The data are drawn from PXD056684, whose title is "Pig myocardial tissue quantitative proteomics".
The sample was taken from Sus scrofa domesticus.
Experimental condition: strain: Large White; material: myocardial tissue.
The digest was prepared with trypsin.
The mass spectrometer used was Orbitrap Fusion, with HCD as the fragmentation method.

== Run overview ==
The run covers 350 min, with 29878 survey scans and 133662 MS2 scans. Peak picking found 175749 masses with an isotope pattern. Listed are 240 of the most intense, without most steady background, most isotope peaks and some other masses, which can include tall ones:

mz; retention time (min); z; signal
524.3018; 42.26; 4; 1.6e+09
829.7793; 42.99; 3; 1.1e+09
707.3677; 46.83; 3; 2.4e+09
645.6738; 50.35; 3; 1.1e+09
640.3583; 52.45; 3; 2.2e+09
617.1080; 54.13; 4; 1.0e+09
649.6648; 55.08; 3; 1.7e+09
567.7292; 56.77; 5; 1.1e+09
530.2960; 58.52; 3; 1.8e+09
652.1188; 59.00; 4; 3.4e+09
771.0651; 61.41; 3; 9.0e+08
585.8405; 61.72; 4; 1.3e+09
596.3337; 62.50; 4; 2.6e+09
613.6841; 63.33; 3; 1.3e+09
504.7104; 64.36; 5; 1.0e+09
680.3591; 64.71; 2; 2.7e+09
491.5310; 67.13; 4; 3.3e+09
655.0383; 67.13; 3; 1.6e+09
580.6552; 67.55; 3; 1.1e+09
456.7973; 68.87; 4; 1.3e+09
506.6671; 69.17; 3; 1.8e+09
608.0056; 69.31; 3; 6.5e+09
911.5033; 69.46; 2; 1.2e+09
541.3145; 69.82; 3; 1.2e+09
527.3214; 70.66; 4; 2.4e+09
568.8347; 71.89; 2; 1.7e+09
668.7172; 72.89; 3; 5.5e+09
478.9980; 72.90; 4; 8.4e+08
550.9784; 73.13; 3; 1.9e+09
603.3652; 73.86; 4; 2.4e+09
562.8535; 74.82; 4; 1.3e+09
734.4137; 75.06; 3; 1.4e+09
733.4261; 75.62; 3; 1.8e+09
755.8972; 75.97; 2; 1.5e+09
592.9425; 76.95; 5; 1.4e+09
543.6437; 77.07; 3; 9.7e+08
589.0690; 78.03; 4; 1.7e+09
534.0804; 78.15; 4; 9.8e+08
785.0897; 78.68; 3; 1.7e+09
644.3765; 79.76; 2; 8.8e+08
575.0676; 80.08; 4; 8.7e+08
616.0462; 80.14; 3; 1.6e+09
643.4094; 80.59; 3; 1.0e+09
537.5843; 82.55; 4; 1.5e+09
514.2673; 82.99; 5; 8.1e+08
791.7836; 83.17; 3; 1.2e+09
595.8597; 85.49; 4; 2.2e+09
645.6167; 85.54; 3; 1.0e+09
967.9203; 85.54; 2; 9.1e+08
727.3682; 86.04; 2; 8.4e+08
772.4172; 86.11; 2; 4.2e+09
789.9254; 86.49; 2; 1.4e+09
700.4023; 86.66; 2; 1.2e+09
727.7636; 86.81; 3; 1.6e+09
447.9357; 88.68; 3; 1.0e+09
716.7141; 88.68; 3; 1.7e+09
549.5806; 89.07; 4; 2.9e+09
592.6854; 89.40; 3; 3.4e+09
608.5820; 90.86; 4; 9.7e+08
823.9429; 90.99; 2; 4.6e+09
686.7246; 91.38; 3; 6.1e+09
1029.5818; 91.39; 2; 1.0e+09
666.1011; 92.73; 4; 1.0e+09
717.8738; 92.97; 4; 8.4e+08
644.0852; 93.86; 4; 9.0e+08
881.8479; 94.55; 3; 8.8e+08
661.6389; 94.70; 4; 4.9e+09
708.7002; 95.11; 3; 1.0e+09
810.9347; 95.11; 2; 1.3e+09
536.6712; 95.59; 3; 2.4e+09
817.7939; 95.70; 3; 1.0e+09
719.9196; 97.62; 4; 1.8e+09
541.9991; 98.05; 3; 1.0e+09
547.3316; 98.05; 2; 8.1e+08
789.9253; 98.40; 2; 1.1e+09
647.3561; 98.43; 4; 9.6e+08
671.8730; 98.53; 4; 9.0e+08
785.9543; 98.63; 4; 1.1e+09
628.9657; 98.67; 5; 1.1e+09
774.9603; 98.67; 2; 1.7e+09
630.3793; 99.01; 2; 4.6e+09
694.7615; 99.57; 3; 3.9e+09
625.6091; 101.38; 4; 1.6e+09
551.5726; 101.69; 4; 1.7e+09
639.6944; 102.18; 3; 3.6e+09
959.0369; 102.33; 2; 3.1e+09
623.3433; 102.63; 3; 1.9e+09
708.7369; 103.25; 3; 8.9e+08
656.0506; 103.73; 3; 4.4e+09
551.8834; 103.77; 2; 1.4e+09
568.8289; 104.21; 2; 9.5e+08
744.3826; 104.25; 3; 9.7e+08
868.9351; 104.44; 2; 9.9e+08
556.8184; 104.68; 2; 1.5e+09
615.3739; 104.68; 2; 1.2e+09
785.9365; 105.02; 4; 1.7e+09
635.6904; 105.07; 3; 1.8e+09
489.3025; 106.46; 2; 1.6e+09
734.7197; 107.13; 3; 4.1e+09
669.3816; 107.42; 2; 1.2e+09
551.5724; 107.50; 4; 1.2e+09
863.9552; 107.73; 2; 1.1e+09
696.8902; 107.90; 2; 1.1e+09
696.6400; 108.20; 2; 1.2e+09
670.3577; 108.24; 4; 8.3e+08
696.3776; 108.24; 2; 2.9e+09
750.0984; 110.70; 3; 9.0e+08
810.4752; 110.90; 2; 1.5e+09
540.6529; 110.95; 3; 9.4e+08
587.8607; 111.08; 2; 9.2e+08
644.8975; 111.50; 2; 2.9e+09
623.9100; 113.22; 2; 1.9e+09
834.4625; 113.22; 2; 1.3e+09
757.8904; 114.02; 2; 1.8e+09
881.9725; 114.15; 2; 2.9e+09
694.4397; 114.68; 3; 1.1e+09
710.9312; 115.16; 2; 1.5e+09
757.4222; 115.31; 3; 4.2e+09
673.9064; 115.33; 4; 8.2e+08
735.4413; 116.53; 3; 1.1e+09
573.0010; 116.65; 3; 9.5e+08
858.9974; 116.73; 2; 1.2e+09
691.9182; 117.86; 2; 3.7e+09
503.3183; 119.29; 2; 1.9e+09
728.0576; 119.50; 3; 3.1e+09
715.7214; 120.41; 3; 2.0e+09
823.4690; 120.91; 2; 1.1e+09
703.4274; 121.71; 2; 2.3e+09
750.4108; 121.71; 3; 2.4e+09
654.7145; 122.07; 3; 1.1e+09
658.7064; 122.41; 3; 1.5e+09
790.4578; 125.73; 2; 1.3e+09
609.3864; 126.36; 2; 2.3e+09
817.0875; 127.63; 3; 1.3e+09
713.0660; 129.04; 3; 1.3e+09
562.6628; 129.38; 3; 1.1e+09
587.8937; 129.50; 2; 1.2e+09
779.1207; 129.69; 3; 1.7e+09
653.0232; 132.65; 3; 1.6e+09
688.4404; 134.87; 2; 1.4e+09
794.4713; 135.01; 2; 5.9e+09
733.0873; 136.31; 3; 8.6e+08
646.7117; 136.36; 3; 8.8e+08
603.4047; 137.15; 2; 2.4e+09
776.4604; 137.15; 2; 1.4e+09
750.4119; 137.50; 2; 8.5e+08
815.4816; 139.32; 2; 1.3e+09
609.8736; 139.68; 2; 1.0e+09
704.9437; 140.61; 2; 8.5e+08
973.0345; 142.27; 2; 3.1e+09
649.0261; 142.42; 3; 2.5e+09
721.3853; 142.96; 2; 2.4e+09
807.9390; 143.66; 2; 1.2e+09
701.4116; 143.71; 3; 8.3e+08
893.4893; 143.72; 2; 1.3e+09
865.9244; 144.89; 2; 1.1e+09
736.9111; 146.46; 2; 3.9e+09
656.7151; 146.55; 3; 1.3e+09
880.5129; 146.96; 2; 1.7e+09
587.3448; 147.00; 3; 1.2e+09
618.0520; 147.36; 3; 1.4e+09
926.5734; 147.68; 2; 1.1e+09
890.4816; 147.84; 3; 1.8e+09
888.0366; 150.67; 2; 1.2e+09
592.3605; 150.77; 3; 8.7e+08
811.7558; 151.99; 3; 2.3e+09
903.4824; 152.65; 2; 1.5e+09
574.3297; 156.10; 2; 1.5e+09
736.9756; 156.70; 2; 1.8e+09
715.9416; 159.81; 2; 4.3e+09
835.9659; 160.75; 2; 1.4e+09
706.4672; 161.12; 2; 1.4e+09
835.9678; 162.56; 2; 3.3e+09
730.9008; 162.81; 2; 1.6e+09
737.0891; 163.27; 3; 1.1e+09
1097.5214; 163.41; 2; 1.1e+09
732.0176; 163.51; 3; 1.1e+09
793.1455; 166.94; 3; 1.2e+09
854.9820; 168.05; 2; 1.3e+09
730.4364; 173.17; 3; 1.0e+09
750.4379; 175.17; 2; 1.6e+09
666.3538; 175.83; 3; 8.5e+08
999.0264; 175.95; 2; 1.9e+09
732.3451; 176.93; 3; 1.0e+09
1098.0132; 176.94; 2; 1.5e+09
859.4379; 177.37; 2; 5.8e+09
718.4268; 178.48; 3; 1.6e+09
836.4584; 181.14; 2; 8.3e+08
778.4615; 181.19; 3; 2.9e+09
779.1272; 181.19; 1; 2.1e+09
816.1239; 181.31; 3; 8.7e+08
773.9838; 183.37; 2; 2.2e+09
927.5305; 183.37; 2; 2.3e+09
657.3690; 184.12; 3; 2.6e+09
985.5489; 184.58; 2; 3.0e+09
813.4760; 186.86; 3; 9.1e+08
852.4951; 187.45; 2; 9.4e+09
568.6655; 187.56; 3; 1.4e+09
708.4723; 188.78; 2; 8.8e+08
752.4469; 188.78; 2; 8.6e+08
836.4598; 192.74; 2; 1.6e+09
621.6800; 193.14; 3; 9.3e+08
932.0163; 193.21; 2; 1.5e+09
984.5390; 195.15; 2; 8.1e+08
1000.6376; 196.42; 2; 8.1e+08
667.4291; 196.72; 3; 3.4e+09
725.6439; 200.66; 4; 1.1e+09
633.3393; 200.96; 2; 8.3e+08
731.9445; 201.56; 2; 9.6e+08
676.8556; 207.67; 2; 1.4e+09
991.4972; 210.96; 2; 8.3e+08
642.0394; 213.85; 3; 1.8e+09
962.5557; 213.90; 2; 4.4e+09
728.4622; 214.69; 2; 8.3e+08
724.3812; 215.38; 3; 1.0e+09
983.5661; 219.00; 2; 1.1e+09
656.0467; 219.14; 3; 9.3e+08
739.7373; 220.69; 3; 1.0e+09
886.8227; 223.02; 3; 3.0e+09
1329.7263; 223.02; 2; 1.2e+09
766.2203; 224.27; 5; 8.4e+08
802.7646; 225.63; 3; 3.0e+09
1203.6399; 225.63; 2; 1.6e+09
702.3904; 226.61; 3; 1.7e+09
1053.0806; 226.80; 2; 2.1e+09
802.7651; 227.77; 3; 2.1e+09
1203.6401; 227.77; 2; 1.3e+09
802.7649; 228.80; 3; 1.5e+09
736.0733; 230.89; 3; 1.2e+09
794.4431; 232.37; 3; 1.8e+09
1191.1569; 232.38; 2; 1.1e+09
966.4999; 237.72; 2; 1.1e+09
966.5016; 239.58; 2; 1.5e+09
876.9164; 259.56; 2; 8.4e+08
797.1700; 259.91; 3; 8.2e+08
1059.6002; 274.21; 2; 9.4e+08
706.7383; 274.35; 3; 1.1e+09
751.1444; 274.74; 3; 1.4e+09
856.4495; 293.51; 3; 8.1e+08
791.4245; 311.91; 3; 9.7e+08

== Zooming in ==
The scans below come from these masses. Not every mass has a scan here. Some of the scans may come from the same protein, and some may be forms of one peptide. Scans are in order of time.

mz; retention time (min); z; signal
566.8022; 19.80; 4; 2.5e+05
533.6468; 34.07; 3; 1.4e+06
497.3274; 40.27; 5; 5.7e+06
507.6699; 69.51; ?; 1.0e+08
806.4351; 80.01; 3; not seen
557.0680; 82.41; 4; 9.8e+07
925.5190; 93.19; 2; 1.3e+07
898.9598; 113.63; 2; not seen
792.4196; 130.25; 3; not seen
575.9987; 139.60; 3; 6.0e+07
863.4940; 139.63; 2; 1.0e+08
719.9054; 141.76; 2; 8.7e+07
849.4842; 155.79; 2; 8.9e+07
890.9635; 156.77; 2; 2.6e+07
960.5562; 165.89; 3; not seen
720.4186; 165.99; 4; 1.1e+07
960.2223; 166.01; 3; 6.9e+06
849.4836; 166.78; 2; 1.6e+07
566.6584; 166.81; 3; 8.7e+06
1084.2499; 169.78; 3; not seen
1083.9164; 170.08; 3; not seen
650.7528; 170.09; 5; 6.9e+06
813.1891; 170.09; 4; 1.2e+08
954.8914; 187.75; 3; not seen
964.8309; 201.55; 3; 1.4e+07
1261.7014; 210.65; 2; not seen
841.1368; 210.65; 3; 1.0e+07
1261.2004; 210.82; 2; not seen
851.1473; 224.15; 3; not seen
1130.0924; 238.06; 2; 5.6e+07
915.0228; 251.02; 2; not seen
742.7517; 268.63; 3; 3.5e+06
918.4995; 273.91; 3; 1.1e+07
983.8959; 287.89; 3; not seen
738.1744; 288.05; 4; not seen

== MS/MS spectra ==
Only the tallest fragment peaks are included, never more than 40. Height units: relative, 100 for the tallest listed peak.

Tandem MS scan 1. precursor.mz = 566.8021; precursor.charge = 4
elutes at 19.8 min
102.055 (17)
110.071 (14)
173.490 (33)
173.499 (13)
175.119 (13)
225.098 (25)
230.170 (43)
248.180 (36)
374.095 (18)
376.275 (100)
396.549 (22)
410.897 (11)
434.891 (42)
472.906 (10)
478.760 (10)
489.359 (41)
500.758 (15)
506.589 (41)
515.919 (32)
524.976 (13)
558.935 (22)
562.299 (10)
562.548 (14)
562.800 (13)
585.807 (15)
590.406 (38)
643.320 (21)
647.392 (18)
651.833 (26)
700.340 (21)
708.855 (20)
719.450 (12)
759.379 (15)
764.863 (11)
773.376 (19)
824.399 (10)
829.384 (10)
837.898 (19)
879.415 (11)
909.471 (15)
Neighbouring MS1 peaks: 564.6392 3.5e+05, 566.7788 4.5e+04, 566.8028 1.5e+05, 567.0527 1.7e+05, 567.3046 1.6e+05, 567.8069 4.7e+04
Ranking:
1. [+229.1629]-RGETSGRVDDNEETIK[+229.1629], strong, 90%
Annotated peaks:
  102.055 imm. E
  230.170 intact tag
  376.275 y1
  396.549 b9+++
  434.891 b10+++
  472.906 b11+++
  478.760 b7-NH3++
  489.359 y2
  515.919 b12+++
  558.935 b13+++
  562.299 parent-H2O++++
  562.548 parent-NH3++++
  562.800 parent-NH3++++ 13C
  585.807 b9-NH3++
  590.406 y3
  643.320 b10-NH3++
  651.833 b10++
  700.340 b11-NH3++
  708.855 b11++
  719.450 y4
  764.863 b12-NH3++
  773.376 b12++
  829.384 b13-NH3++
  837.898 b13++
  879.415 b14-H2O++

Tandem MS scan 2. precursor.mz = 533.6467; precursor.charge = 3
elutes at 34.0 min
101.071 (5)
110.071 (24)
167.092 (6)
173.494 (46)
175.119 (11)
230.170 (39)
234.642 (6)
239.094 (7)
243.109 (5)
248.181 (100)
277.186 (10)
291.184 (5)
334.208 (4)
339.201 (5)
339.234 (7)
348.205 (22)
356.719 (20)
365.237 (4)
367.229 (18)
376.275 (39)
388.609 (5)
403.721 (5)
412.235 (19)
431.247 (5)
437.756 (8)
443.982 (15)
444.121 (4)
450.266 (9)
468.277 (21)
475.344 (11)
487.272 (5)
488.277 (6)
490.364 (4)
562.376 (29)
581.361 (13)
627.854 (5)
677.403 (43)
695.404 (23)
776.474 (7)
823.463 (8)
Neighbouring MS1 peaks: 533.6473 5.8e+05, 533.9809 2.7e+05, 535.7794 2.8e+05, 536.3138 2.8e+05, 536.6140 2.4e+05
Ranking:
1. [+229.1629]-HTLNQVDSVK[+229.1629], very strong, 99%
Annotated peaks:
  101.071 imm. Q
  110.071 imm. H
  230.170 intact tag
  234.642 b2++
  243.109 int. NQ
  291.184 b3++
  339.201 y4++
  339.234 a1
  348.205 b4++
  367.229 b1
  376.275 y1
  403.721 b5-NH3++
  412.235 b5++
  450.266 b2-H2O
  468.277 b2
  475.344 y2
  562.376 y3
  581.361 b3
  677.403 y4
  695.404 b4
  776.474 y5
  823.463 b5

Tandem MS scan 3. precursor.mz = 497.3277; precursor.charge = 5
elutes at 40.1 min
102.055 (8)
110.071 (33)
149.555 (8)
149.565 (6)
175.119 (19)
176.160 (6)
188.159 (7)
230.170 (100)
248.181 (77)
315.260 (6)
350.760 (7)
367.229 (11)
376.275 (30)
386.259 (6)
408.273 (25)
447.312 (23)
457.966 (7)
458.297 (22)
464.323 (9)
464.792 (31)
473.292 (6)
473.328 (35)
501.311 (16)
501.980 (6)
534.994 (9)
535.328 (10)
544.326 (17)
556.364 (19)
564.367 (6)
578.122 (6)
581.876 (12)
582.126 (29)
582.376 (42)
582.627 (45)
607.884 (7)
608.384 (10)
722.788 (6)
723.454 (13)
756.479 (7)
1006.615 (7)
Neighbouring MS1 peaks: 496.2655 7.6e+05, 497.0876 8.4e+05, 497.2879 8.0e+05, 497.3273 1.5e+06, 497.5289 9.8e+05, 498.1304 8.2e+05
Ranking:
1. [+229.1629]-IK[+229.1629]DAQK[+229.1629]PSPK[+229.1629]PK[+229.1629], very strong, 99%
Annotated peaks:
  230.170 intact tag
  315.260 a1
  350.760 b2++
  376.275 y1
  408.273 b3++
  457.966 b6+++
  464.323 y4++
  473.328 y2
  556.364 y6++

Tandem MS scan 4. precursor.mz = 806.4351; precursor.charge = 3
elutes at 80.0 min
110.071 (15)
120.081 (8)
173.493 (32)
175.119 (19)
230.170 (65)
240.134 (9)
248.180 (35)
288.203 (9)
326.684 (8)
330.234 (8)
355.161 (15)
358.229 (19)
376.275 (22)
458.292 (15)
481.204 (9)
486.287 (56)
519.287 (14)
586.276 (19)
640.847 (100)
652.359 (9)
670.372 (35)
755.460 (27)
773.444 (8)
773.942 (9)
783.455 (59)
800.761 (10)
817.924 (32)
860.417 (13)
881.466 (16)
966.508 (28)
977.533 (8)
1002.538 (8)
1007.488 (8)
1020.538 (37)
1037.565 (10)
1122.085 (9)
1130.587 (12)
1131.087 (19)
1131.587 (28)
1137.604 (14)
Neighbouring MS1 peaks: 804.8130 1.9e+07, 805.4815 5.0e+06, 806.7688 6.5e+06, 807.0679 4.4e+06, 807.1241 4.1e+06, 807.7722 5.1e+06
Ranking:
1. [+229.1629]-GAQPSIPAADGSVPVVRPC[+57.0215]PGR, strong, 90%
Annotated peaks:
  175.119 y1
  230.170 intact tag
  240.134 int. PAA
  330.234 a2
  355.161 int. PAAD
  358.229 b2
  458.292 a3
  486.287 b3
  519.287 y9++
  586.276 y5
  640.847 y12++
  652.359 b5-H2O
  670.372 b5
  755.460 a6
  783.455 b6
  800.761 parent-NH3+++
  817.924 y16++
  966.508 y19++
  1020.538 y9-NH3
  1037.565 y9
  1122.085 b21++
  1137.604 b10

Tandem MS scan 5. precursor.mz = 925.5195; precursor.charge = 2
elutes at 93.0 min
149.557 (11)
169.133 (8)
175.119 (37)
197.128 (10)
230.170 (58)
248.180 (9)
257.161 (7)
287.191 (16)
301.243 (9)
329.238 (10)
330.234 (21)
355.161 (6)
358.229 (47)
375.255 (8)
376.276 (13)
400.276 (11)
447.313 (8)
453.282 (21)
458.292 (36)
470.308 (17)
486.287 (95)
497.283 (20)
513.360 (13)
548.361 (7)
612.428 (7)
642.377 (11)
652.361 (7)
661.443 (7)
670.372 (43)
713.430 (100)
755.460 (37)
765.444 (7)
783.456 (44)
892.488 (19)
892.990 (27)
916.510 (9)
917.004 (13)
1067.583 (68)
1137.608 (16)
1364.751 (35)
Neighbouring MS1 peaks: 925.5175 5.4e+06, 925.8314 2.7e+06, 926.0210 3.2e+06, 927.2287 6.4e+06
Compared with scan 4, the neutral mass is about 567.26 Da lighter. Recurring here: that scan's b2, b3, b5, b6, b10 and y1. Moved by the same mass: that scan's y9 to 470.308 (y4 here).
Ranking:
1. [+229.1629]-GAQPSIPAADGSVPVVR, very strong, 99%
Annotated peaks:
  169.133 int. VP-CO
  175.119 y1
  197.128 int. VP
  230.170 intact tag
  257.161 y2-NH3
  287.191 b1
  330.234 a2
  355.161 int. PAAD
  358.229 b2
  453.282 y4-NH3
  458.292 a3
  470.308 y4
  486.287 b3
  642.377 a5
  652.361 b5-H2O
  670.372 b5
  713.430 y7
  755.460 a6
  765.444 b6-H2O
  783.456 b6
  916.510 parent-H2O++
  917.004 parent-NH3++
  1067.583 y11
  1137.608 b10
  1364.751 y14

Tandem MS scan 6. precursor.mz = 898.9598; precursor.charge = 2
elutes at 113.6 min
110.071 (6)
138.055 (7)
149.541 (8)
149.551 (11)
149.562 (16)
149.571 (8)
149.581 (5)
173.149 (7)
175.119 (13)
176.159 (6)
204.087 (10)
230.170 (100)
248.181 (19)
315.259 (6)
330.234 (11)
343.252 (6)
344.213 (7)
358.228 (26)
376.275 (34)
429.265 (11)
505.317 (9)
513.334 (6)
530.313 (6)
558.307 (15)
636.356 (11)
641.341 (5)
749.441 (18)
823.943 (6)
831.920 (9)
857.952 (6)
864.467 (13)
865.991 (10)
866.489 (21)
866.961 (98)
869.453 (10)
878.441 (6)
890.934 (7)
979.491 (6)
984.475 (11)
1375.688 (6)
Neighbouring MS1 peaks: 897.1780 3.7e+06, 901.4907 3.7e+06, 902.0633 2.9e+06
Ranking:
1. [+229.1629]-QAEM[+15.9949]LDDLMEK[+229.1629], very strong, 99%
Annotated peaks:
  230.170 intact tag
  330.234 a1
  358.228 b1
  376.275 y1
  429.265 b2
  505.317 y2
  530.313 a3
  558.307 b3
  636.356 y3
  641.341 b4-CH4SO
  749.441 y4
  864.467 y5
  866.961 parent-CH4SO++
  869.453 b6-CH4SO
  979.491 y6
  984.475 b7-CH4SO
  1375.688 y10-CH4SO

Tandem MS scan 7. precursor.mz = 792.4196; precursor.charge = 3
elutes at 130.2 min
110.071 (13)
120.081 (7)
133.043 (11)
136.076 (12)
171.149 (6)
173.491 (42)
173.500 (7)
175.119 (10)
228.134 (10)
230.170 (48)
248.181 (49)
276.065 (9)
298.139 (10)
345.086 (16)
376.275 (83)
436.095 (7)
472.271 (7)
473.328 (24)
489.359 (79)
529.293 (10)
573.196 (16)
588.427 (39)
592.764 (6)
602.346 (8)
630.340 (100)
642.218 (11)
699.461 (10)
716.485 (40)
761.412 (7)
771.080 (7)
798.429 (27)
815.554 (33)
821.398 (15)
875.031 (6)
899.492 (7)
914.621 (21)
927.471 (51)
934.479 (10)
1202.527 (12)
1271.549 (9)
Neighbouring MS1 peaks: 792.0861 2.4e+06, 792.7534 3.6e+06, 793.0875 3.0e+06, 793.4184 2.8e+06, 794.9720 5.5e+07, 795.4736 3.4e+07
Ranking:
1. [+229.1629]-NQGTPAEC[+57.0215]DC[+57.0215]VVVQVLK[+229.1629], very strong, 99%
Annotated peaks:
  133.043 imm. C(cam)
  228.134 int. VQ
  230.170 intact tag
  276.065 int. C[+57.0215]D
  298.139 int. PAE
  376.275 y1
  436.095 int. C[+57.0215]DC[+57.0215]
  472.271 b2
  489.359 y2
  529.293 b3
  573.196 int. PAEC[+57.0215]D
  588.427 y3
  602.346 a4
  630.340 b4
  699.461 y4-NH3
  716.485 y4
  798.429 b6
  815.554 y5
  914.621 y6
  927.471 b7
  1202.527 b9

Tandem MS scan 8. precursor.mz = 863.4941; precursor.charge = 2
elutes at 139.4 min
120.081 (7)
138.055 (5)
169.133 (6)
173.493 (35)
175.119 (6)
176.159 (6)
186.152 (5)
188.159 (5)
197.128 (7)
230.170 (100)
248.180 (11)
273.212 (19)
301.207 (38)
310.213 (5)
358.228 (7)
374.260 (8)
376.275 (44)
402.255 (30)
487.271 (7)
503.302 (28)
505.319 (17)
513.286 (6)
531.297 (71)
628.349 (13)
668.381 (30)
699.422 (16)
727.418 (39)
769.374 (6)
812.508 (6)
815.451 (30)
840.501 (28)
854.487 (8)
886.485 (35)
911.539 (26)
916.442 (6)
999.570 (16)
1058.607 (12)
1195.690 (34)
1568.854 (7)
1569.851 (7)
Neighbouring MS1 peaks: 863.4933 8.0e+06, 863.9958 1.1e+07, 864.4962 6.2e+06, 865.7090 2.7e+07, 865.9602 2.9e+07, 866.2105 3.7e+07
Ranking:
1. [+229.1629]-ATEPVIAFYEK[+229.1629], very strong, 99%
Annotated peaks:
  120.081 imm. F
  169.133 int. PV-CO
  197.128 int. PV
  230.170 intact tag
  273.212 a1
  301.207 b1
  310.213 int. PVI
  374.260 a2
  376.275 y1
  402.255 b2
  503.302 a3
  505.319 y2
  513.286 b3-H2O
  531.297 b3
  628.349 b4
  668.381 y3
  699.422 a5
  727.418 b5
  812.508 a6
  815.451 y4
  840.501 b6
  854.487 parent-H2O++
  886.485 y5
  911.539 b7
  999.570 y6
  1058.607 b8
  1195.690 y8

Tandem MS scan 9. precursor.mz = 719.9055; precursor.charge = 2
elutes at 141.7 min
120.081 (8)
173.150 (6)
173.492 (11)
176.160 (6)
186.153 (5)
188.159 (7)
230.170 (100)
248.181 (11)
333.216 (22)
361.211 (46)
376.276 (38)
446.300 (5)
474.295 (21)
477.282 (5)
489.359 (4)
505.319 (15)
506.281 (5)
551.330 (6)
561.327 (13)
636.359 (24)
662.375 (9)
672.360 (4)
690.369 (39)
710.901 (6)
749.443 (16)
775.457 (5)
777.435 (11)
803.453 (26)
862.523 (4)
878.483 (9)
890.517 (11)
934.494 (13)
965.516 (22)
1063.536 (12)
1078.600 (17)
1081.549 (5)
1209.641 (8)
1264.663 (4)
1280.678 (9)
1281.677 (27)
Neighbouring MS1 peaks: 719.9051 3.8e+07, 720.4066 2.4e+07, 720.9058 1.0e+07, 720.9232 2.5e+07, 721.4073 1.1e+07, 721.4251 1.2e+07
Ranking:
1. [+229.1629]-MLSEIMEK[+229.1629], very strong, 99%
Annotated peaks:
  230.170 intact tag
  333.216 a1
  361.211 b1
  376.276 y1
  446.300 a2
  474.295 b2
  505.319 y2
  561.327 b3
  636.359 y3
  662.375 a4
  672.360 b4-H2O
  690.369 b4
  710.901 parent-H2O++
  749.443 y4
  775.457 a5
  803.453 b5
  878.483 y5
  934.494 b6
  965.516 y6
  1063.536 b7
  1078.600 y7

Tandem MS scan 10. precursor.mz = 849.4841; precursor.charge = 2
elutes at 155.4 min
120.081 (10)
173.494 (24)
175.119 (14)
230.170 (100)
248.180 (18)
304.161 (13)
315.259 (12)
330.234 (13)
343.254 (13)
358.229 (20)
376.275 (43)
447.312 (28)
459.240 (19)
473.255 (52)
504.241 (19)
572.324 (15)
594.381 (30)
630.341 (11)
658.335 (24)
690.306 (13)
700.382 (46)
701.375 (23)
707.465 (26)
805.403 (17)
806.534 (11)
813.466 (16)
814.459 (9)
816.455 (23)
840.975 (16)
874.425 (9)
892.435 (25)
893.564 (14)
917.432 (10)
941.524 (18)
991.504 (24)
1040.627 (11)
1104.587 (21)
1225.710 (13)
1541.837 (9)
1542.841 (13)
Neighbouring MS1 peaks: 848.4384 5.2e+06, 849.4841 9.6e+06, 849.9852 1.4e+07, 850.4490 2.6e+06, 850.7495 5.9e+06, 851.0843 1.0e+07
Ranking:
1. [+229.1629]-QDGQFSVLFAK[+229.1629], very strong, 99%
Annotated peaks:
  120.081 imm. F
  230.170 intact tag
  330.234 a1
  358.229 b1
  376.275 y1
  447.312 y2
  473.255 b2
  594.381 y3
  630.341 a4
  658.335 b4
  707.465 y4
  805.403 b5
  806.534 y5
  840.975 parent-NH3++
  874.425 b6-H2O
  892.435 b6
  893.564 y6
  991.504 b7
  1040.627 y7
  1104.587 b8
  1225.710 y9

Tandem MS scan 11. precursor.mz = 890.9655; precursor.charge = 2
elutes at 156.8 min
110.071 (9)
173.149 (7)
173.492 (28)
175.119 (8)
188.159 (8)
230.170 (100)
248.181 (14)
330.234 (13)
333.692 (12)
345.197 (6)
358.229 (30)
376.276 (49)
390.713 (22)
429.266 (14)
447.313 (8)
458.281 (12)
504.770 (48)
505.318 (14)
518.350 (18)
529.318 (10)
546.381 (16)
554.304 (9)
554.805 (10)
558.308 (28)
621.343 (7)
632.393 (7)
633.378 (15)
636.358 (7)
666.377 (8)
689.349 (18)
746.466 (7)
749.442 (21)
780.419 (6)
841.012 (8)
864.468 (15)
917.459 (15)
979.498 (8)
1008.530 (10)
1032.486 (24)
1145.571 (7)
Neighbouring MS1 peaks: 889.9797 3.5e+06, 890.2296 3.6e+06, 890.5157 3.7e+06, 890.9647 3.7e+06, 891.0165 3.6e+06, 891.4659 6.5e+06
Against scan 6, this peptide measures about 15.99 Da lighter. Recurring here: that scan's b2, b3, y1, y2, y3, y4, y5 and y6.
Ranking:
1. [+229.1629]-QAEMLDDLMEK[+229.1629], very strong, 99%
Annotated peaks:
  230.170 intact tag
  330.234 a1
  358.229 b1
  376.276 y1
  429.266 b2
  505.318 y2
  558.308 b3
  636.358 y3
  689.349 b4
  749.442 y4
  864.468 y5
  917.459 b6
  979.498 y6
  1032.486 b7
  1145.571 b8
Another precursor seems to contribute: [+229.1629]-LGEHNIDVLEGNEQFINAAK[+229.1629] (3+), giving y2 447.313, y3 518.350, b3 529.318, y4 632.393, b4 666.377, b5 780.419, b7 1008.530

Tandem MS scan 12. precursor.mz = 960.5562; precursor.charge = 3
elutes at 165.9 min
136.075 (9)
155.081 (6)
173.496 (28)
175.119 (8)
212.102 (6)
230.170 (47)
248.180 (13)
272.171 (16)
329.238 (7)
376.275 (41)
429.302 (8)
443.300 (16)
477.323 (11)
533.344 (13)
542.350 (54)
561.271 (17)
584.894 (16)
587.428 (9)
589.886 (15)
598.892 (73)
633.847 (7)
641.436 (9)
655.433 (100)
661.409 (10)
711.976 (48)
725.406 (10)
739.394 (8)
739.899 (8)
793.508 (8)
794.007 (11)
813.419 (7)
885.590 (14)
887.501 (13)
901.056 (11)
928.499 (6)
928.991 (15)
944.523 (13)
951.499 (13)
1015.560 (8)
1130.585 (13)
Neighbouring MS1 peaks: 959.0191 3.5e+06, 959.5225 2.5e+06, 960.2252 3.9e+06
Ranking:
1. [+229.1629]-K[+229.1629]IGQPTLLLYVDAGPETM[+15.9949]TK[+229.1629] via the M+1 peak, very strong, 98%
Annotated peaks:
  136.075 imm. Y
  155.081 int. GP
  230.170 intact tag
  376.275 y1
  443.300 b4++
  477.323 y2
  533.344 b6-H2O++
  542.350 b6++
  587.428 b1
  589.886 b7-H2O++
  598.892 b7++
  655.433 b8++
  661.409 y4-CH4SO
  711.976 b9++
  725.406 y4
  793.508 b10++
  794.007 b10++ 13C
  885.590 b4
  887.501 y6-CH4SO
  944.523 y7-CH4SO
  951.499 y6
  1015.560 y8-CH4SO
  1130.585 y9-CH4SO

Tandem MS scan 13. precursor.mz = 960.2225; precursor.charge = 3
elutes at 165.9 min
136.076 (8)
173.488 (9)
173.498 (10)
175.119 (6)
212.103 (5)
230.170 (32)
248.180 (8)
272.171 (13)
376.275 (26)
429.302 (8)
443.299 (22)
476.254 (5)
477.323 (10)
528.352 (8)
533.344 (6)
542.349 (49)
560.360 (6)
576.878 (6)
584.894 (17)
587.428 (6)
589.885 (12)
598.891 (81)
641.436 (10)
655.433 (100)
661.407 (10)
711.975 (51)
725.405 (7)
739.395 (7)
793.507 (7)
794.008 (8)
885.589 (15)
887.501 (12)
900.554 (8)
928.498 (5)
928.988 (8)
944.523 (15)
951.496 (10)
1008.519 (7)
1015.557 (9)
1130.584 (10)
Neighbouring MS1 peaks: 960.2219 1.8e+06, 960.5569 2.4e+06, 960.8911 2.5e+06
Ranking:
1. [+229.1629]-K[+229.1629]IGQPTLLLYVDAGPETM[+15.9949]TK[+229.1629], very strong, 99%
Annotated peaks:
  136.076 imm. Y
  230.170 intact tag
  376.275 y1
  443.299 b4++
  476.254 y6++
  477.323 y2
  533.344 b6-H2O++
  542.349 b6++
  560.360 y3-CH4SO
  587.428 b1
  589.885 b7-H2O++
  598.891 b7++
  655.433 b8++
  661.407 y4-CH4SO
  711.975 b9++
  725.405 y4
  793.507 b10++
  794.008 b10++ 13C
  885.589 b4
  887.501 y6-CH4SO
  900.554 b12++
  944.523 y7-CH4SO
  951.496 y6
  1008.519 y7
  1015.557 y8-CH4SO
  1130.584 y9-CH4SO

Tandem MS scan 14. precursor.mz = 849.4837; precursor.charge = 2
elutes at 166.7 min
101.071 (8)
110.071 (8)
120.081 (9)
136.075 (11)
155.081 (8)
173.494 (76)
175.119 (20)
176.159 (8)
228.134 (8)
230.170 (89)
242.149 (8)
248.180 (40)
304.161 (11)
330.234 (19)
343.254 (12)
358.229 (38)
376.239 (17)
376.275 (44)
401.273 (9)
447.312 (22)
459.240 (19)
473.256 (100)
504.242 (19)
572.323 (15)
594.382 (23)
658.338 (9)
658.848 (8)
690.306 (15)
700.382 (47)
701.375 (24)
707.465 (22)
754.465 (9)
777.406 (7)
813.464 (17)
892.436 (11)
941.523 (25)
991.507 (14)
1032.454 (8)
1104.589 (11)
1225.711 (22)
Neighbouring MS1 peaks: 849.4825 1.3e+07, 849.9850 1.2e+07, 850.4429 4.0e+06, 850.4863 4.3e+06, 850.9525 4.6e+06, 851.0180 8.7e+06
The same precursor as scan 10, but 11 min later. Recurring here: scan 10's b6, b7, b8, y1, y2, y3, y4 and y9.
Ranking:
1. [+229.1629]-QDGQFSVLFAK[+229.1629], very strong, 99%
Annotated peaks:
  101.071 imm. Q
  120.081 imm. F
  230.170 intact tag
  330.234 a1
  358.229 b1
  376.275 y1
  447.312 y2
  473.256 b2
  594.382 y3
  658.338 b4
  707.465 y4
  892.436 b6
  991.507 b7
  1104.589 b8
  1225.711 y9

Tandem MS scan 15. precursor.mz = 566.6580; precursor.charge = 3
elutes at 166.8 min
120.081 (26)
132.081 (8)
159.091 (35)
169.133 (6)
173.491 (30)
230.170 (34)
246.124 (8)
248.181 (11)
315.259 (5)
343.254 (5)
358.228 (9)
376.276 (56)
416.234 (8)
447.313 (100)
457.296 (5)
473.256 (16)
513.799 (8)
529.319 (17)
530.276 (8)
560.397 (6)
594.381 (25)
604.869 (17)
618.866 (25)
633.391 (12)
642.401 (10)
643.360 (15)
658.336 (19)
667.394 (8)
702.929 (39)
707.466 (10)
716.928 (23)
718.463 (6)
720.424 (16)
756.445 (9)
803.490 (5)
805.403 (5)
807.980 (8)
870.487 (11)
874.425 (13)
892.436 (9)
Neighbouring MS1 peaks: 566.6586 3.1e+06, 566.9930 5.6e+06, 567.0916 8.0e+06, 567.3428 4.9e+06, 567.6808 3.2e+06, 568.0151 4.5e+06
Same neutral mass as scan 14, at another charge and at about the same time. Shared peaks include that scan's b1, b2, b4, b6, y1, y2, y3 and y4.
Ranking:
1. [+229.1629]-QDGQFSVLFAK[+229.1629], very strong, 99%
Annotated peaks:
  120.081 imm. F
  230.170 intact tag
  358.228 b1
  376.276 y1
  447.313 y2
  473.256 b2
  530.276 b3
  594.381 y3
  658.336 b4
  707.466 y4
  805.403 b5
  874.425 b6-H2O
  892.436 b6
Another precursor seems to contribute: [+229.1629]-INADVAGRPLPVISWAK[+229.1629] (4+), giving b2 457.296, y3 633.391, b4 643.360, y4 720.424, b7 870.487

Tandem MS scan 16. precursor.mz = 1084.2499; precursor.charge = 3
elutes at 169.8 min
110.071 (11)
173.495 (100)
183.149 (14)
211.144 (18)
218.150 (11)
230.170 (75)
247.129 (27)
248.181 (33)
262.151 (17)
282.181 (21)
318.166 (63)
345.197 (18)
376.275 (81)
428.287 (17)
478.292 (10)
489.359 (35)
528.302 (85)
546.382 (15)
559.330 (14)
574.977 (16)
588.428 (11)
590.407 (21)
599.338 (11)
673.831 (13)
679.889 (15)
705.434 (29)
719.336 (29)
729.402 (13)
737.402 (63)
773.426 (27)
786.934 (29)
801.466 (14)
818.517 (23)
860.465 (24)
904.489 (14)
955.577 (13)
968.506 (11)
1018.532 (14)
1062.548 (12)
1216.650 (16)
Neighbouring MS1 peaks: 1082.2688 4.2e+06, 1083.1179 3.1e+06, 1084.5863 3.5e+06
Ranking:
1. [+229.1629]-K[+229.1629]VNAEGSVDDVFSQVC[+57.0215]THLDTLK[+229.1629] via the M+1 peak, strong, 95%
2. [+229.1629]-K[+229.1629]VNAEGSVDDVFSQ[+0.9840]VC[+57.0215]THLDTLK[+229.1629], very weak, 5%
The extra dalton could be deamidation or an isotope peak.
Annotated peaks for the leading candidate:
  110.071 imm. H
  230.170 intact tag
  376.275 y1
  478.292 y6++
  489.359 y2
  590.407 y3
  679.889 b9++
  705.434 y4
  737.402 b10++
  786.934 b11++
  818.517 y5
  860.465 b12++
  955.577 y6
  1216.650 y8

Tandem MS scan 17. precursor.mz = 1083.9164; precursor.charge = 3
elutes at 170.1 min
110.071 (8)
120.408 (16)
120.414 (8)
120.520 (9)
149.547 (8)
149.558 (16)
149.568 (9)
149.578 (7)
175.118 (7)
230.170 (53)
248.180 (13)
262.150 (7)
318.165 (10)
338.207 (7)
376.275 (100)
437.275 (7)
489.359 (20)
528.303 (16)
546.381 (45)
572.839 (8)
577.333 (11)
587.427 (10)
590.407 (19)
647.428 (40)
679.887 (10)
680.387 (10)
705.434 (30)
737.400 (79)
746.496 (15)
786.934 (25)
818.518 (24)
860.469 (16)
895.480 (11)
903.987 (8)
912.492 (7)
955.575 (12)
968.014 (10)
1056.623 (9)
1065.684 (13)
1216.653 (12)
Ranking:
1. [+229.1629]-K[+229.1629]VNAEGSVDDVFSQVC[+57.0215]THLDTLK[+229.1629], very strong, 99%
Annotated peaks:
  110.071 imm. H
  230.170 intact tag
  376.275 y1
  489.359 y2
  572.839 b7++
  587.427 b1
  590.407 y3
  679.887 b9++
  680.387 b9++ 13C
  705.434 y4
  737.400 b10++
  786.934 b11++
  818.518 y5
  860.469 b12++
  903.987 b13++
  955.575 y6
  968.014 b14++
  1056.623 y7
  1216.653 y8

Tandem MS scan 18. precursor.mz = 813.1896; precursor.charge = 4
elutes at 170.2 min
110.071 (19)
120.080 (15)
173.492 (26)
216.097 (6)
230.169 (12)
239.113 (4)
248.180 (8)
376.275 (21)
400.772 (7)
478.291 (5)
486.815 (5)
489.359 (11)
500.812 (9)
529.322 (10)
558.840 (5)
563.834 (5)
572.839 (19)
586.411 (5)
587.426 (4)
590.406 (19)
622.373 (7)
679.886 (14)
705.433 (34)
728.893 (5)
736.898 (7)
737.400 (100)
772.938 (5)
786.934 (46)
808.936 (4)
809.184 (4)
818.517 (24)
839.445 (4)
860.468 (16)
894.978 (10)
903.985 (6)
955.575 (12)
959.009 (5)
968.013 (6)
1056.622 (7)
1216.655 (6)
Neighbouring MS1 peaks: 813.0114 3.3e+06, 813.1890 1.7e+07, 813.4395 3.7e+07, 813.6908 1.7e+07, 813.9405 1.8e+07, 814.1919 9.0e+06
Same neutral mass as scan 17, in a different charge state and at about the same time. Shared peaks include scan 17's y1, y2, y3, y4, y5, y6, y7 and y8.
Ranking:
1. [+229.1629]-K[+229.1629]VNAEGSVDDVFSQVC[+57.0215]THLDTLK[+229.1629], very strong, 99%
Annotated peaks:
  110.071 imm. H
  120.080 imm. F
  216.097 int. SQ
  230.169 intact tag
  239.113 int. TH
  376.275 y1
  400.772 b3++
  478.291 y6++
  489.359 y2
  500.812 b5++
  529.322 b6++
  563.834 b7-H2O++
  572.839 b7++
  587.426 b1
  590.406 y3
  622.373 b8++
  679.886 b9++
  705.433 y4
  728.893 b10-NH3++
  737.400 b10++
  786.934 b11++
  808.936 parent-NH3++++
  809.184 parent-NH3++++ 13C
  818.517 y5
  839.445 y12++
  860.468 b12++
  894.978 b13-H2O++
  903.985 b13++
  955.575 y6
  959.009 b14-H2O++
  968.013 b14++
  1056.622 y7
  1216.655 y8

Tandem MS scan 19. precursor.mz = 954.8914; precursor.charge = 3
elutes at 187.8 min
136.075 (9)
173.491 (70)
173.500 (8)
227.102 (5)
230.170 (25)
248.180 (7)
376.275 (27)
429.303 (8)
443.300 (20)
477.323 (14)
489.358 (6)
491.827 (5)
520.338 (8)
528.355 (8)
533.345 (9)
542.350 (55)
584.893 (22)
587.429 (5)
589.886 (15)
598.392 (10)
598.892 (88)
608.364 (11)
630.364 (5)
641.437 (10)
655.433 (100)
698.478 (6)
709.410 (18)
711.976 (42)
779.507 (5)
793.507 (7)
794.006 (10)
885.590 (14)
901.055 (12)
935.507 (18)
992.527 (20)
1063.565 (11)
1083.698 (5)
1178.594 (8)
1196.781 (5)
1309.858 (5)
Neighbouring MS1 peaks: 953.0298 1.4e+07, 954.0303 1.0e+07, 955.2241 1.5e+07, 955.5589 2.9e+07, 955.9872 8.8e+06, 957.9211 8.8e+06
Relative to scan 13, this peptide measures about 15.99 Da lighter. The peaks in common include that scan's b4++, b6++, b7++, b8++, b9++, b10++, y1 and y2. Moved by the same mass: scan 13's y4 to 709.410, y6 to 935.507, y7 to 992.527.
Ranking:
1. [+229.1629]-K[+229.1629]IGQPTLLLYVDAGPETMTK[+229.1629], very strong, 99%
Annotated peaks:
  136.075 imm. Y
  227.102 int. PE
  230.170 intact tag
  376.275 y1
  443.300 b4++
  477.323 y2
  491.827 b5++
  533.345 b6-H2O++
  542.350 b6++
  587.429 b1
  589.886 b7-H2O++
  598.892 b7++
  608.364 y3
  655.433 b8++
  709.410 y4
  711.976 b9++
  793.507 b10++
  794.006 b10++ 13C
  885.590 b4
  935.507 y6
  992.527 y7
  1063.565 y8
  1083.698 b6
  1178.594 y9
  1196.781 b7
  1309.858 b8

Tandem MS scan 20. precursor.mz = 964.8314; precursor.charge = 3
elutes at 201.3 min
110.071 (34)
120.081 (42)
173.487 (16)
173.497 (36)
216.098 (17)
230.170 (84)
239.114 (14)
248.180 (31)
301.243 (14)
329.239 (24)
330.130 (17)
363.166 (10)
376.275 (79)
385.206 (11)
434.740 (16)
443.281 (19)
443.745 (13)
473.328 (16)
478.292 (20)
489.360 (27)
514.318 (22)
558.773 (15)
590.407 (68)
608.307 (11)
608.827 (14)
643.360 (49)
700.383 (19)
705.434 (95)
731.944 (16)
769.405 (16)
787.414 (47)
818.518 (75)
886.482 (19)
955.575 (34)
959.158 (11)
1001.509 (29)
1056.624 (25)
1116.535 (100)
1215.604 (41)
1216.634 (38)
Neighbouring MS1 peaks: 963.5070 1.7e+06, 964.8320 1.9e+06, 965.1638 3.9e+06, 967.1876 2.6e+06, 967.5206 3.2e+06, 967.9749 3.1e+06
Against scan 17, the neutral mass is about 357.26 Da lighter. Recurring here: that scan's y1, y2, y3, y4, y5, y6 and y7.
Ranking:
1. [+229.1629]-VNAEGSVDDVFSQVC[+57.0215]THLDTLK[+229.1629], very strong, 99%
Annotated peaks:
  110.071 imm. H
  120.081 imm. F
  216.098 int. SQ
  230.170 intact tag
  239.114 int. TH
  301.243 a1
  329.239 b1
  330.130 int. VDD
  363.166 int. FSQ
  376.275 y1
  443.281 b2
  478.292 y6++
  489.360 y2
  514.318 b3
  590.407 y3
  608.827 y8++
  643.360 b4
  700.383 b5
  705.434 y4
  769.405 b6-H2O
  787.414 b6
  818.518 y5
  886.482 b7
  955.575 y6
  959.158 parent-NH3+++
  1001.509 b8
  1056.624 y7
  1116.535 b9
  1215.604 b10

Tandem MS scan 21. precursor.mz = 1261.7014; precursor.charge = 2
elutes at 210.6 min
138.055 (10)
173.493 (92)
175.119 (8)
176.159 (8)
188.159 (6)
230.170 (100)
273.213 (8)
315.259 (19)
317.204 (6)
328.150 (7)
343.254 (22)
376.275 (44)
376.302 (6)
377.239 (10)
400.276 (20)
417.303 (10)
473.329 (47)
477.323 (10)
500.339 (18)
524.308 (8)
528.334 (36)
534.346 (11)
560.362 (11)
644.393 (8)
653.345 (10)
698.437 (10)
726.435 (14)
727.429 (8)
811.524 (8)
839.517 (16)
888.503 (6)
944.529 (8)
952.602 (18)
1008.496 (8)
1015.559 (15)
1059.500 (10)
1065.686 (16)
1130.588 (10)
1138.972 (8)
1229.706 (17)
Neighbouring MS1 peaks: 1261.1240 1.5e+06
Ranking:
1. [+229.1629]-IGQPTLLLYVDAGPETM[+15.9949]TK[+229.1629] via the M+1 peak, strong, 85%
2. [+229.1629]-IGQPTLLLYVDAGP[+15.9949]ETMTK[+229.1629] via the M+1 peak, very weak, 10%
The peaks do not settle the modification site.
Annotated peaks for the leading candidate:
  230.170 intact tag
  315.259 a1
  328.150 int. PET
  343.254 b1
  376.275 y1
  400.276 b2
  477.323 y2
  500.339 a3
  528.334 b3
  560.362 y3-CH4SO
  698.437 a5
  726.435 b5
  811.524 a6
  839.517 b6
  944.529 y7-CH4SO
  952.602 b7
  1015.559 y8-CH4SO
  1065.686 b8
  1130.588 y9-CH4SO

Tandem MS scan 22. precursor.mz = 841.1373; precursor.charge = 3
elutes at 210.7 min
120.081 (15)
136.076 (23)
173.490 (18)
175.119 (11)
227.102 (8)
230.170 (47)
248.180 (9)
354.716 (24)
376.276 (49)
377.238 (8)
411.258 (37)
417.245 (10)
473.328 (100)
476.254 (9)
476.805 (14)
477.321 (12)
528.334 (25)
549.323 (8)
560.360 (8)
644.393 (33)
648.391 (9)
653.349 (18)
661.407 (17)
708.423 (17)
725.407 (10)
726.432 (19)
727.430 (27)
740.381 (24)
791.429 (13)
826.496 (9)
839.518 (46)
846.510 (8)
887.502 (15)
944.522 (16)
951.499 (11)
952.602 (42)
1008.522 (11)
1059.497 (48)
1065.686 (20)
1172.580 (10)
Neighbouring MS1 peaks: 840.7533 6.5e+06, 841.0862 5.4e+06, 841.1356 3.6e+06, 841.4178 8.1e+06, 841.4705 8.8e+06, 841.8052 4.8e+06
Against scan 13, this peptide measures about 357.26 Da lighter. The peaks in common include scan 13's y1, y2, y4, y6, y6++ and y7. Moved by the same mass: that scan's b4 to 528.334 (b3 here).
Ranking:
1. [+229.1629]-IGQPTLLLYVDAGPETM[+15.9949]TK[+229.1629], very strong, 99%
Annotated peaks:
  136.076 imm. Y
  230.170 intact tag
  376.276 y1
  476.254 y6++
  477.321 y2
  528.334 b3
  560.360 y3-CH4SO
  661.407 y4-CH4SO
  708.423 b5-H2O
  725.407 y4
  726.432 b5
  839.518 b6
  887.502 y6-CH4SO
  944.522 y7-CH4SO
  951.499 y6
  952.602 b7
  1008.522 y7
  1065.686 b8

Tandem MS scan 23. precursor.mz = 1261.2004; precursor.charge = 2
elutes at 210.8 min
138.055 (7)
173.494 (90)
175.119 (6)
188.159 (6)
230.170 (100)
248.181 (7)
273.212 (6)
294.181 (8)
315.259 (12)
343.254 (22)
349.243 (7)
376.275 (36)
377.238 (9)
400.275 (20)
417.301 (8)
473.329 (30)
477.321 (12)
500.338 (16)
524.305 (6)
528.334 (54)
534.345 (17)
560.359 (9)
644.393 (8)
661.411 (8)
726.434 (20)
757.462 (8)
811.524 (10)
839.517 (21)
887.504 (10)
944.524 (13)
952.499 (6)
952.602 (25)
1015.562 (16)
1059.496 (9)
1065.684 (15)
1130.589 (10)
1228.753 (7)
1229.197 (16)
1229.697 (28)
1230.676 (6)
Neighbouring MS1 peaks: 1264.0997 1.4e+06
The same neutral mass as scan 22, in a different charge state and at about the same time. Shared peaks include scan 22's b3, b5, b6, b7, b8, y1 and y2.
Ranking:
1. [+229.1629]-IGQPTLLLYVDAGPETM[+15.9949]TK[+229.1629], very strong, 99%
Annotated peaks:
  230.170 intact tag
  315.259 a1
  343.254 b1
  376.275 y1
  400.275 b2
  477.321 y2
  500.338 a3
  528.334 b3
  560.359 y3-CH4SO
  661.411 y4-CH4SO
  726.434 b5
  811.524 a6
  839.517 b6
  887.504 y6-CH4SO
  944.524 y7-CH4SO
  952.602 b7
  1015.562 y8-CH4SO
  1065.684 b8
  1130.589 y9-CH4SO
  1228.753 b9
  1229.197 parent-CH4SO++
  1229.697 parent-CH4SO++ 13C

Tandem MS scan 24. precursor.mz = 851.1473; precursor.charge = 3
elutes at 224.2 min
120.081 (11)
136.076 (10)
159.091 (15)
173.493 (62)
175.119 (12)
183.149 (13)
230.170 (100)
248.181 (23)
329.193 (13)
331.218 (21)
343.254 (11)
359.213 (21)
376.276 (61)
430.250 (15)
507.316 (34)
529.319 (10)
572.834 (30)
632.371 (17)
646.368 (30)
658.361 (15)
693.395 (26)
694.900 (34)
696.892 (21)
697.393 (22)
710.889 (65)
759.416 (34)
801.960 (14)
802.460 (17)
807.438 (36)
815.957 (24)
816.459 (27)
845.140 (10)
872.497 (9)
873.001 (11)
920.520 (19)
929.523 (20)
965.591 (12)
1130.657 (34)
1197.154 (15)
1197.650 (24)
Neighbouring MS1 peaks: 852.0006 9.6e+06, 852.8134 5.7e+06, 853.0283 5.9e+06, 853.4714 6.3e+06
Ranking: not identified
Several fragments fit a peptide of similar m/z: [+229.1629]-EAVEK[+229.1629]EFEPLLNWMK[+229.1629] (3+), giving y1 376.276, b2 430.250, y2 507.316, b3 529.319, b4 658.361, y3 693.395, y4 807.438, y5 920.520, y7 1130.657

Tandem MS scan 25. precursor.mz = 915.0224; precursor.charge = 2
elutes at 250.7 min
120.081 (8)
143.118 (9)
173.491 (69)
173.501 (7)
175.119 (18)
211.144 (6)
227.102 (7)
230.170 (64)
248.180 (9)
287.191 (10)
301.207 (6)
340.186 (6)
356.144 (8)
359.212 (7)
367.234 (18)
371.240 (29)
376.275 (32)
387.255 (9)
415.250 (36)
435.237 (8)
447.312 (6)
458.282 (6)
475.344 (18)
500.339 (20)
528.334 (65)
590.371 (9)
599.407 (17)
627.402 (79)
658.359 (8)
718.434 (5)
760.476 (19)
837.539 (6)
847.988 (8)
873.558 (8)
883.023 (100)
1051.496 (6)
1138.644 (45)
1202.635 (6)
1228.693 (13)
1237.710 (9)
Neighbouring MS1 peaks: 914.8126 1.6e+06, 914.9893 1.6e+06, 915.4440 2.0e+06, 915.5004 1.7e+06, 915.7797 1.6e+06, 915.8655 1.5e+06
Ranking:
1. [+229.1629]-GQLVPLETVLDM[+15.9949]LR, very strong, 99%
Annotated peaks:
  175.119 y1
  230.170 intact tag
  287.191 b1
  340.186 int. PLE
  371.240 y3-CH4SO
  387.255 a2
  415.250 b2
  435.237 y3
  500.339 a3
  528.334 b3
  599.407 a4
  627.402 b4
  837.539 b6
  883.023 parent-CH4SO++
  1138.644 y10-CH4SO
  1202.635 y10
  1237.710 y11-CH4SO

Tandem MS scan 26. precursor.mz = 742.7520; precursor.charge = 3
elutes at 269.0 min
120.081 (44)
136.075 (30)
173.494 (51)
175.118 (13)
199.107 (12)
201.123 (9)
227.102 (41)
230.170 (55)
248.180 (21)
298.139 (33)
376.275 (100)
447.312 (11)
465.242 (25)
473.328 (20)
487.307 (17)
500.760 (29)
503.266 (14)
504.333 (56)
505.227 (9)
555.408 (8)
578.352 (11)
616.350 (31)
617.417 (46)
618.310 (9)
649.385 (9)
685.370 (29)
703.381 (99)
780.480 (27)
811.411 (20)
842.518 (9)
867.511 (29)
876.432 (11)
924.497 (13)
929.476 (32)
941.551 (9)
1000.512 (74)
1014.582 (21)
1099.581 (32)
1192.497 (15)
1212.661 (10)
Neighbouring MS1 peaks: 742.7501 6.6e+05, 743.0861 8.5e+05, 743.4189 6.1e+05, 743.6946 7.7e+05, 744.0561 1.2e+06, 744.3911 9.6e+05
Ranking:
1. [+229.1629]-SGELSPEAVLFSYLQK[+229.1629], very strong, 99%
Annotated peaks:
  120.081 imm. F
  136.075 imm. Y
  199.107 int. PE-CO
  201.123 int. LS
  227.102 int. PE
  230.170 intact tag
  298.139 int. PEA
  376.275 y1
  487.307 y2-NH3
  503.266 b3
  504.333 y2
  616.350 b4
  617.417 y3
  649.385 y9++
  685.370 b5-H2O
  703.381 b5
  780.480 y4
  867.511 y5
  929.476 b7
  1000.512 b8
  1014.582 y6
  1099.581 b9
  1212.661 b10
Another precursor seems to contribute: [+229.1629]-C[+57.0215]DLSNEEDILSMFSAIR (3+), giving y1 175.118, b2 505.227, b3 618.310, y7 811.411, y8 924.497, b8 1192.497

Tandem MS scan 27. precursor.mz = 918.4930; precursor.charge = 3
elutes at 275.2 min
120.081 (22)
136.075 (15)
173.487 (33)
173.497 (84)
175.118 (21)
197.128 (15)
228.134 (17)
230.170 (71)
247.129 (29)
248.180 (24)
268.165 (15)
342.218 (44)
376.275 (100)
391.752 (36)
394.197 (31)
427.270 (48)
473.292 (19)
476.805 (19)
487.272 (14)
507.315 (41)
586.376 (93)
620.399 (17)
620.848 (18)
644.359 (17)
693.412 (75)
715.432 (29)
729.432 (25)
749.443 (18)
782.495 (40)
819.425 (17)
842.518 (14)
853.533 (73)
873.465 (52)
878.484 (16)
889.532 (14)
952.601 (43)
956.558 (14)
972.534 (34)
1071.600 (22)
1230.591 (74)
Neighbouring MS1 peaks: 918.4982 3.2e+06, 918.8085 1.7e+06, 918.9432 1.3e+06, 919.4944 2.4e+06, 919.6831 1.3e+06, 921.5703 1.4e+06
Ranking:
1. [+229.1629]-SVGLPVAVQC[+57.0215]VALPWQEELC[+57.0215]LR, strong, 90%
Annotated peaks:
  175.118 y1
  230.170 intact tag
  268.165 int. GLP
  473.292 b3
  586.376 b4
  782.495 b6
  853.533 b7
  952.601 b8
  1230.591 y9
Another precursor seems to contribute: [+229.1629]-WLDTQVVLAMPYDTPVPGYK[+229.1629] (3+), giving y1 376.275, b3 644.359, y4 693.412, b5 873.465, y6 889.532, b6 972.534, b7 1071.600

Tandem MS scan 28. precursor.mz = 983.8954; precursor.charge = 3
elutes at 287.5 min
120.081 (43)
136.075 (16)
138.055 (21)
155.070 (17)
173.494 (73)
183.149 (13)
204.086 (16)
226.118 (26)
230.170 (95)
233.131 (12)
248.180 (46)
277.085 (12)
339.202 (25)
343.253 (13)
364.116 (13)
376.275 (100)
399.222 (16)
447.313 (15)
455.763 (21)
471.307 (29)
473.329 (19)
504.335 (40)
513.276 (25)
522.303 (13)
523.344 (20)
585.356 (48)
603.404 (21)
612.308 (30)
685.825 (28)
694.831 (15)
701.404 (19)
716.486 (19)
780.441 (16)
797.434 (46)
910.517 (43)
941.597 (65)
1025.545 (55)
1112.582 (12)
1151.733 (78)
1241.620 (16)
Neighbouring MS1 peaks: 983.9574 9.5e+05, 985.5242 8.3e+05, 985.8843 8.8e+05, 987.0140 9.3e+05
Ranking:
1. [+229.1629]-LQNPDLDSEM[+15.9949]LLALPLPQLVQK[+229.1629], very strong, 99%
Annotated peaks:
  226.118 int. PQ
  230.170 intact tag
  277.085 int. EM[+15.9949]
  339.202 int. LPQ
  343.253 b1
  364.116 int. SEM[+15.9949]
  376.275 y1
  471.307 b2
  504.335 y2
  585.356 b3
  603.404 y3
  716.486 y4
  797.434 b5
  910.517 b6
  941.597 y6
  1025.545 b7
  1112.582 b8
  1151.733 y8
  1241.620 b9

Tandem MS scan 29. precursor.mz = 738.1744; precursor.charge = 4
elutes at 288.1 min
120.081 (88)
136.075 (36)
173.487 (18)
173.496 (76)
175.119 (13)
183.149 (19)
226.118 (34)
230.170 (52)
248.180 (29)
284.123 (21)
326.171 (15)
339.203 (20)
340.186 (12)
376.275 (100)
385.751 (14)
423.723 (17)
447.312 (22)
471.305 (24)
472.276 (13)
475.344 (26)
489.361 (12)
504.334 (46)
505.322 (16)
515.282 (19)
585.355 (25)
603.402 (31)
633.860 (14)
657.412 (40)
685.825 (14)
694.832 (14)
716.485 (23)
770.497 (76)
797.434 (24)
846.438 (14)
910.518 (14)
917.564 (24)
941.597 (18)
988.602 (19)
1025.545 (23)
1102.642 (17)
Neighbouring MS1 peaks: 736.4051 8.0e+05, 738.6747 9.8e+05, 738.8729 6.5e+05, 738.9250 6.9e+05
The same neutral mass as scan 28, at another charge. The peaks in common include that scan's b5, b6, b7, y1, y2, y3, y4 and y6.
Ranking:
1. [+229.1629]-LQNPDLDSEM[+15.9949]LLALPLPQLVQK[+229.1629], strong, 90%
Annotated peaks:
  230.170 intact tag
  326.171 int. PDL
  339.203 int. LPQ
  376.275 y1
  504.334 y2
  585.355 b3
  603.402 y3
  716.485 y4
  797.434 b5
  910.518 b6
  941.597 y6
  1025.545 b7

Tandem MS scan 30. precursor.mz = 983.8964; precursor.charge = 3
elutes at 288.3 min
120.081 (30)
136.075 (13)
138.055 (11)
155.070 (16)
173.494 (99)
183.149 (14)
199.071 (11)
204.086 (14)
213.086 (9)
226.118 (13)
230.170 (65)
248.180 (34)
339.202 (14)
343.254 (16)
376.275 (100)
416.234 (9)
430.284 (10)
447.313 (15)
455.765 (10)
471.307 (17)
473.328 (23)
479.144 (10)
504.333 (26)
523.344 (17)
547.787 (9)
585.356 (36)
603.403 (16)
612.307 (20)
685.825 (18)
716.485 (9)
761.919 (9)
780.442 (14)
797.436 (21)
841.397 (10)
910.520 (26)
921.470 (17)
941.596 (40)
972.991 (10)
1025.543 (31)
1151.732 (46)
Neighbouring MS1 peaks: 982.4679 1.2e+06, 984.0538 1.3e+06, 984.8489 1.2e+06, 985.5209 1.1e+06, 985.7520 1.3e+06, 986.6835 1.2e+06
The same neutral mass as scan 29, in a different charge state and at about the same time. Recurring here: that scan's b5, b6, b7, y1, y2, y3, y4 and y6.
Ranking:
1. [+229.1629]-LQNPDLDSEM[+15.9949]LLALPLPQLVQK[+229.1629], very strong, 99%
Annotated peaks:
  213.086 int. PD
  226.118 int. PQ
  230.170 intact tag
  339.202 int. LPQ
  343.254 b1
  376.275 y1
  471.307 b2
  479.144 int. DSEM[+15.9949]
  504.333 y2
  585.356 b3
  603.403 y3
  716.485 y4
  797.436 b5
  910.520 b6
  941.596 y6
  1025.543 b7
  1151.732 y8

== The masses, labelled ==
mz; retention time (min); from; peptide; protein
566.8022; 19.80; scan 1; [+229.1629]-RGETSGRVDDNEETIK[+229.1629]; AK1
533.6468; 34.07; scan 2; [+229.1629]-HTLNQVDSVK[+229.1629]; AHSG
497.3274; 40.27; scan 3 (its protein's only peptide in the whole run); [+229.1629]-IK[+229.1629]DAQK[+229.1629]PSPK[+229.1629]PK[+229.1629]; TRDN (rests on one peptide)
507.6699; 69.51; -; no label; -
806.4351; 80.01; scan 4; [+229.1629]-GAQPSIPAADGSVPVVRPC[+57.0215]PGR; AHSG
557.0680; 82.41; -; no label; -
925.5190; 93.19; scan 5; [+229.1629]-GAQPSIPAADGSVPVVR; AHSG
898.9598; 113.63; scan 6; [+229.1629]-QAEM[+15.9949]LDDLMEK[+229.1629]; AK2
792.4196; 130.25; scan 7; [+229.1629]-NQGTPAEC[+57.0215]DC[+57.0215]VVVQVLK[+229.1629]; FAAH
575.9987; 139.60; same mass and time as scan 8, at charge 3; [+229.1629]-ATEPVIAFYEK[+229.1629]; AK1
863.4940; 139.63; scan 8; [+229.1629]-ATEPVIAFYEK[+229.1629]; AK1
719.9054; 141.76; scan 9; [+229.1629]-MLSEIMEK[+229.1629]; AK1
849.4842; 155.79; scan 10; [+229.1629]-QDGQFSVLFAK[+229.1629]; AHSG
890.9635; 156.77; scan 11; [+229.1629]-QAEMLDDLMEK[+229.1629]; AK2
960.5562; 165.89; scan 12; [+229.1629]-K[+229.1629]IGQPTLLLYVDAGPETM[+15.9949]TK[+229.1629] via the M+1 peak; AK1
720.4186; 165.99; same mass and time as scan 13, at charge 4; [+229.1629]-K[+229.1629]IGQPTLLLYVDAGPETM[+15.9949]TK[+229.1629]; AK1
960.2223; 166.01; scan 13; [+229.1629]-K[+229.1629]IGQPTLLLYVDAGPETM[+15.9949]TK[+229.1629]; AK1
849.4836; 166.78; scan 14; [+229.1629]-QDGQFSVLFAK[+229.1629]; AHSG
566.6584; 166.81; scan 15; [+229.1629]-QDGQFSVLFAK[+229.1629]; AHSG
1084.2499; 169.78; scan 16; [+229.1629]-K[+229.1629]VNAEGSVDDVFSQVC[+57.0215]THLDTLK[+229.1629] via the M+1 peak; AK1
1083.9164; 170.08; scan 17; [+229.1629]-K[+229.1629]VNAEGSVDDVFSQVC[+57.0215]THLDTLK[+229.1629]; AK1
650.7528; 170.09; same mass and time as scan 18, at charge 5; [+229.1629]-K[+229.1629]VNAEGSVDDVFSQVC[+57.0215]THLDTLK[+229.1629]; AK1
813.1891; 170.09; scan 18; [+229.1629]-K[+229.1629]VNAEGSVDDVFSQVC[+57.0215]THLDTLK[+229.1629]; AK1
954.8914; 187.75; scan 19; [+229.1629]-K[+229.1629]IGQPTLLLYVDAGPETMTK[+229.1629]; AK1
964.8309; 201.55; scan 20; [+229.1629]-VNAEGSVDDVFSQVC[+57.0215]THLDTLK[+229.1629]; AK1
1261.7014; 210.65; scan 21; [+229.1629]-IGQPTLLLYVDAGPETM[+15.9949]TK[+229.1629] via the M+1 peak (site uncertain); AK1
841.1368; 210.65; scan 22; [+229.1629]-IGQPTLLLYVDAGPETM[+15.9949]TK[+229.1629]; AK1
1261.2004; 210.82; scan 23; [+229.1629]-IGQPTLLLYVDAGPETM[+15.9949]TK[+229.1629]; AK1
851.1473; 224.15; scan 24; no label; -
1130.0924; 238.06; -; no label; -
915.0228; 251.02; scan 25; [+229.1629]-GQLVPLETVLDM[+15.9949]LR; AK1
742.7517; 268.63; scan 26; [+229.1629]-SGELSPEAVLFSYLQK[+229.1629]; FAAH
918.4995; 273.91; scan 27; [+229.1629]-SVGLPVAVQC[+57.0215]VALPWQEELC[+57.0215]LR; FAAH
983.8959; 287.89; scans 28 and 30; [+229.1629]-LQNPDLDSEM[+15.9949]LLALPLPQLVQK[+229.1629]; FAAH
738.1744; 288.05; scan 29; [+229.1629]-LQNPDLDSEM[+15.9949]LLALPLPQLVQK[+229.1629]; FAAH

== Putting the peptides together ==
- Scans 1, 8, 9, 12, 13, 16, 17, 18, 19, 20, 21, 22, 23 and 25: 8 peptides of Adenylate kinase isoenzyme 1 (AK1, P00571). These scans cover residues 56-77, 108-127, 132-147, 156-166 and 172-194 of its 194 residues.
- Scans 2, 4, 5, 10, 14 and 15: 4 peptides of Alpha-2-HS-glycoprotein (AHSG, P29700). These scans cover residues 55-64, 118-128 and 335-356 of its 362 residues.
- Scans 7, 26, 27, 28, 29 and 30: 4 peptides of Fatty-acid amide hydrolase 1 (FAAH, Q9TUI8). These scans cover residues 64-85, 88-103, 159-175 and 542-563 of its 579 residues.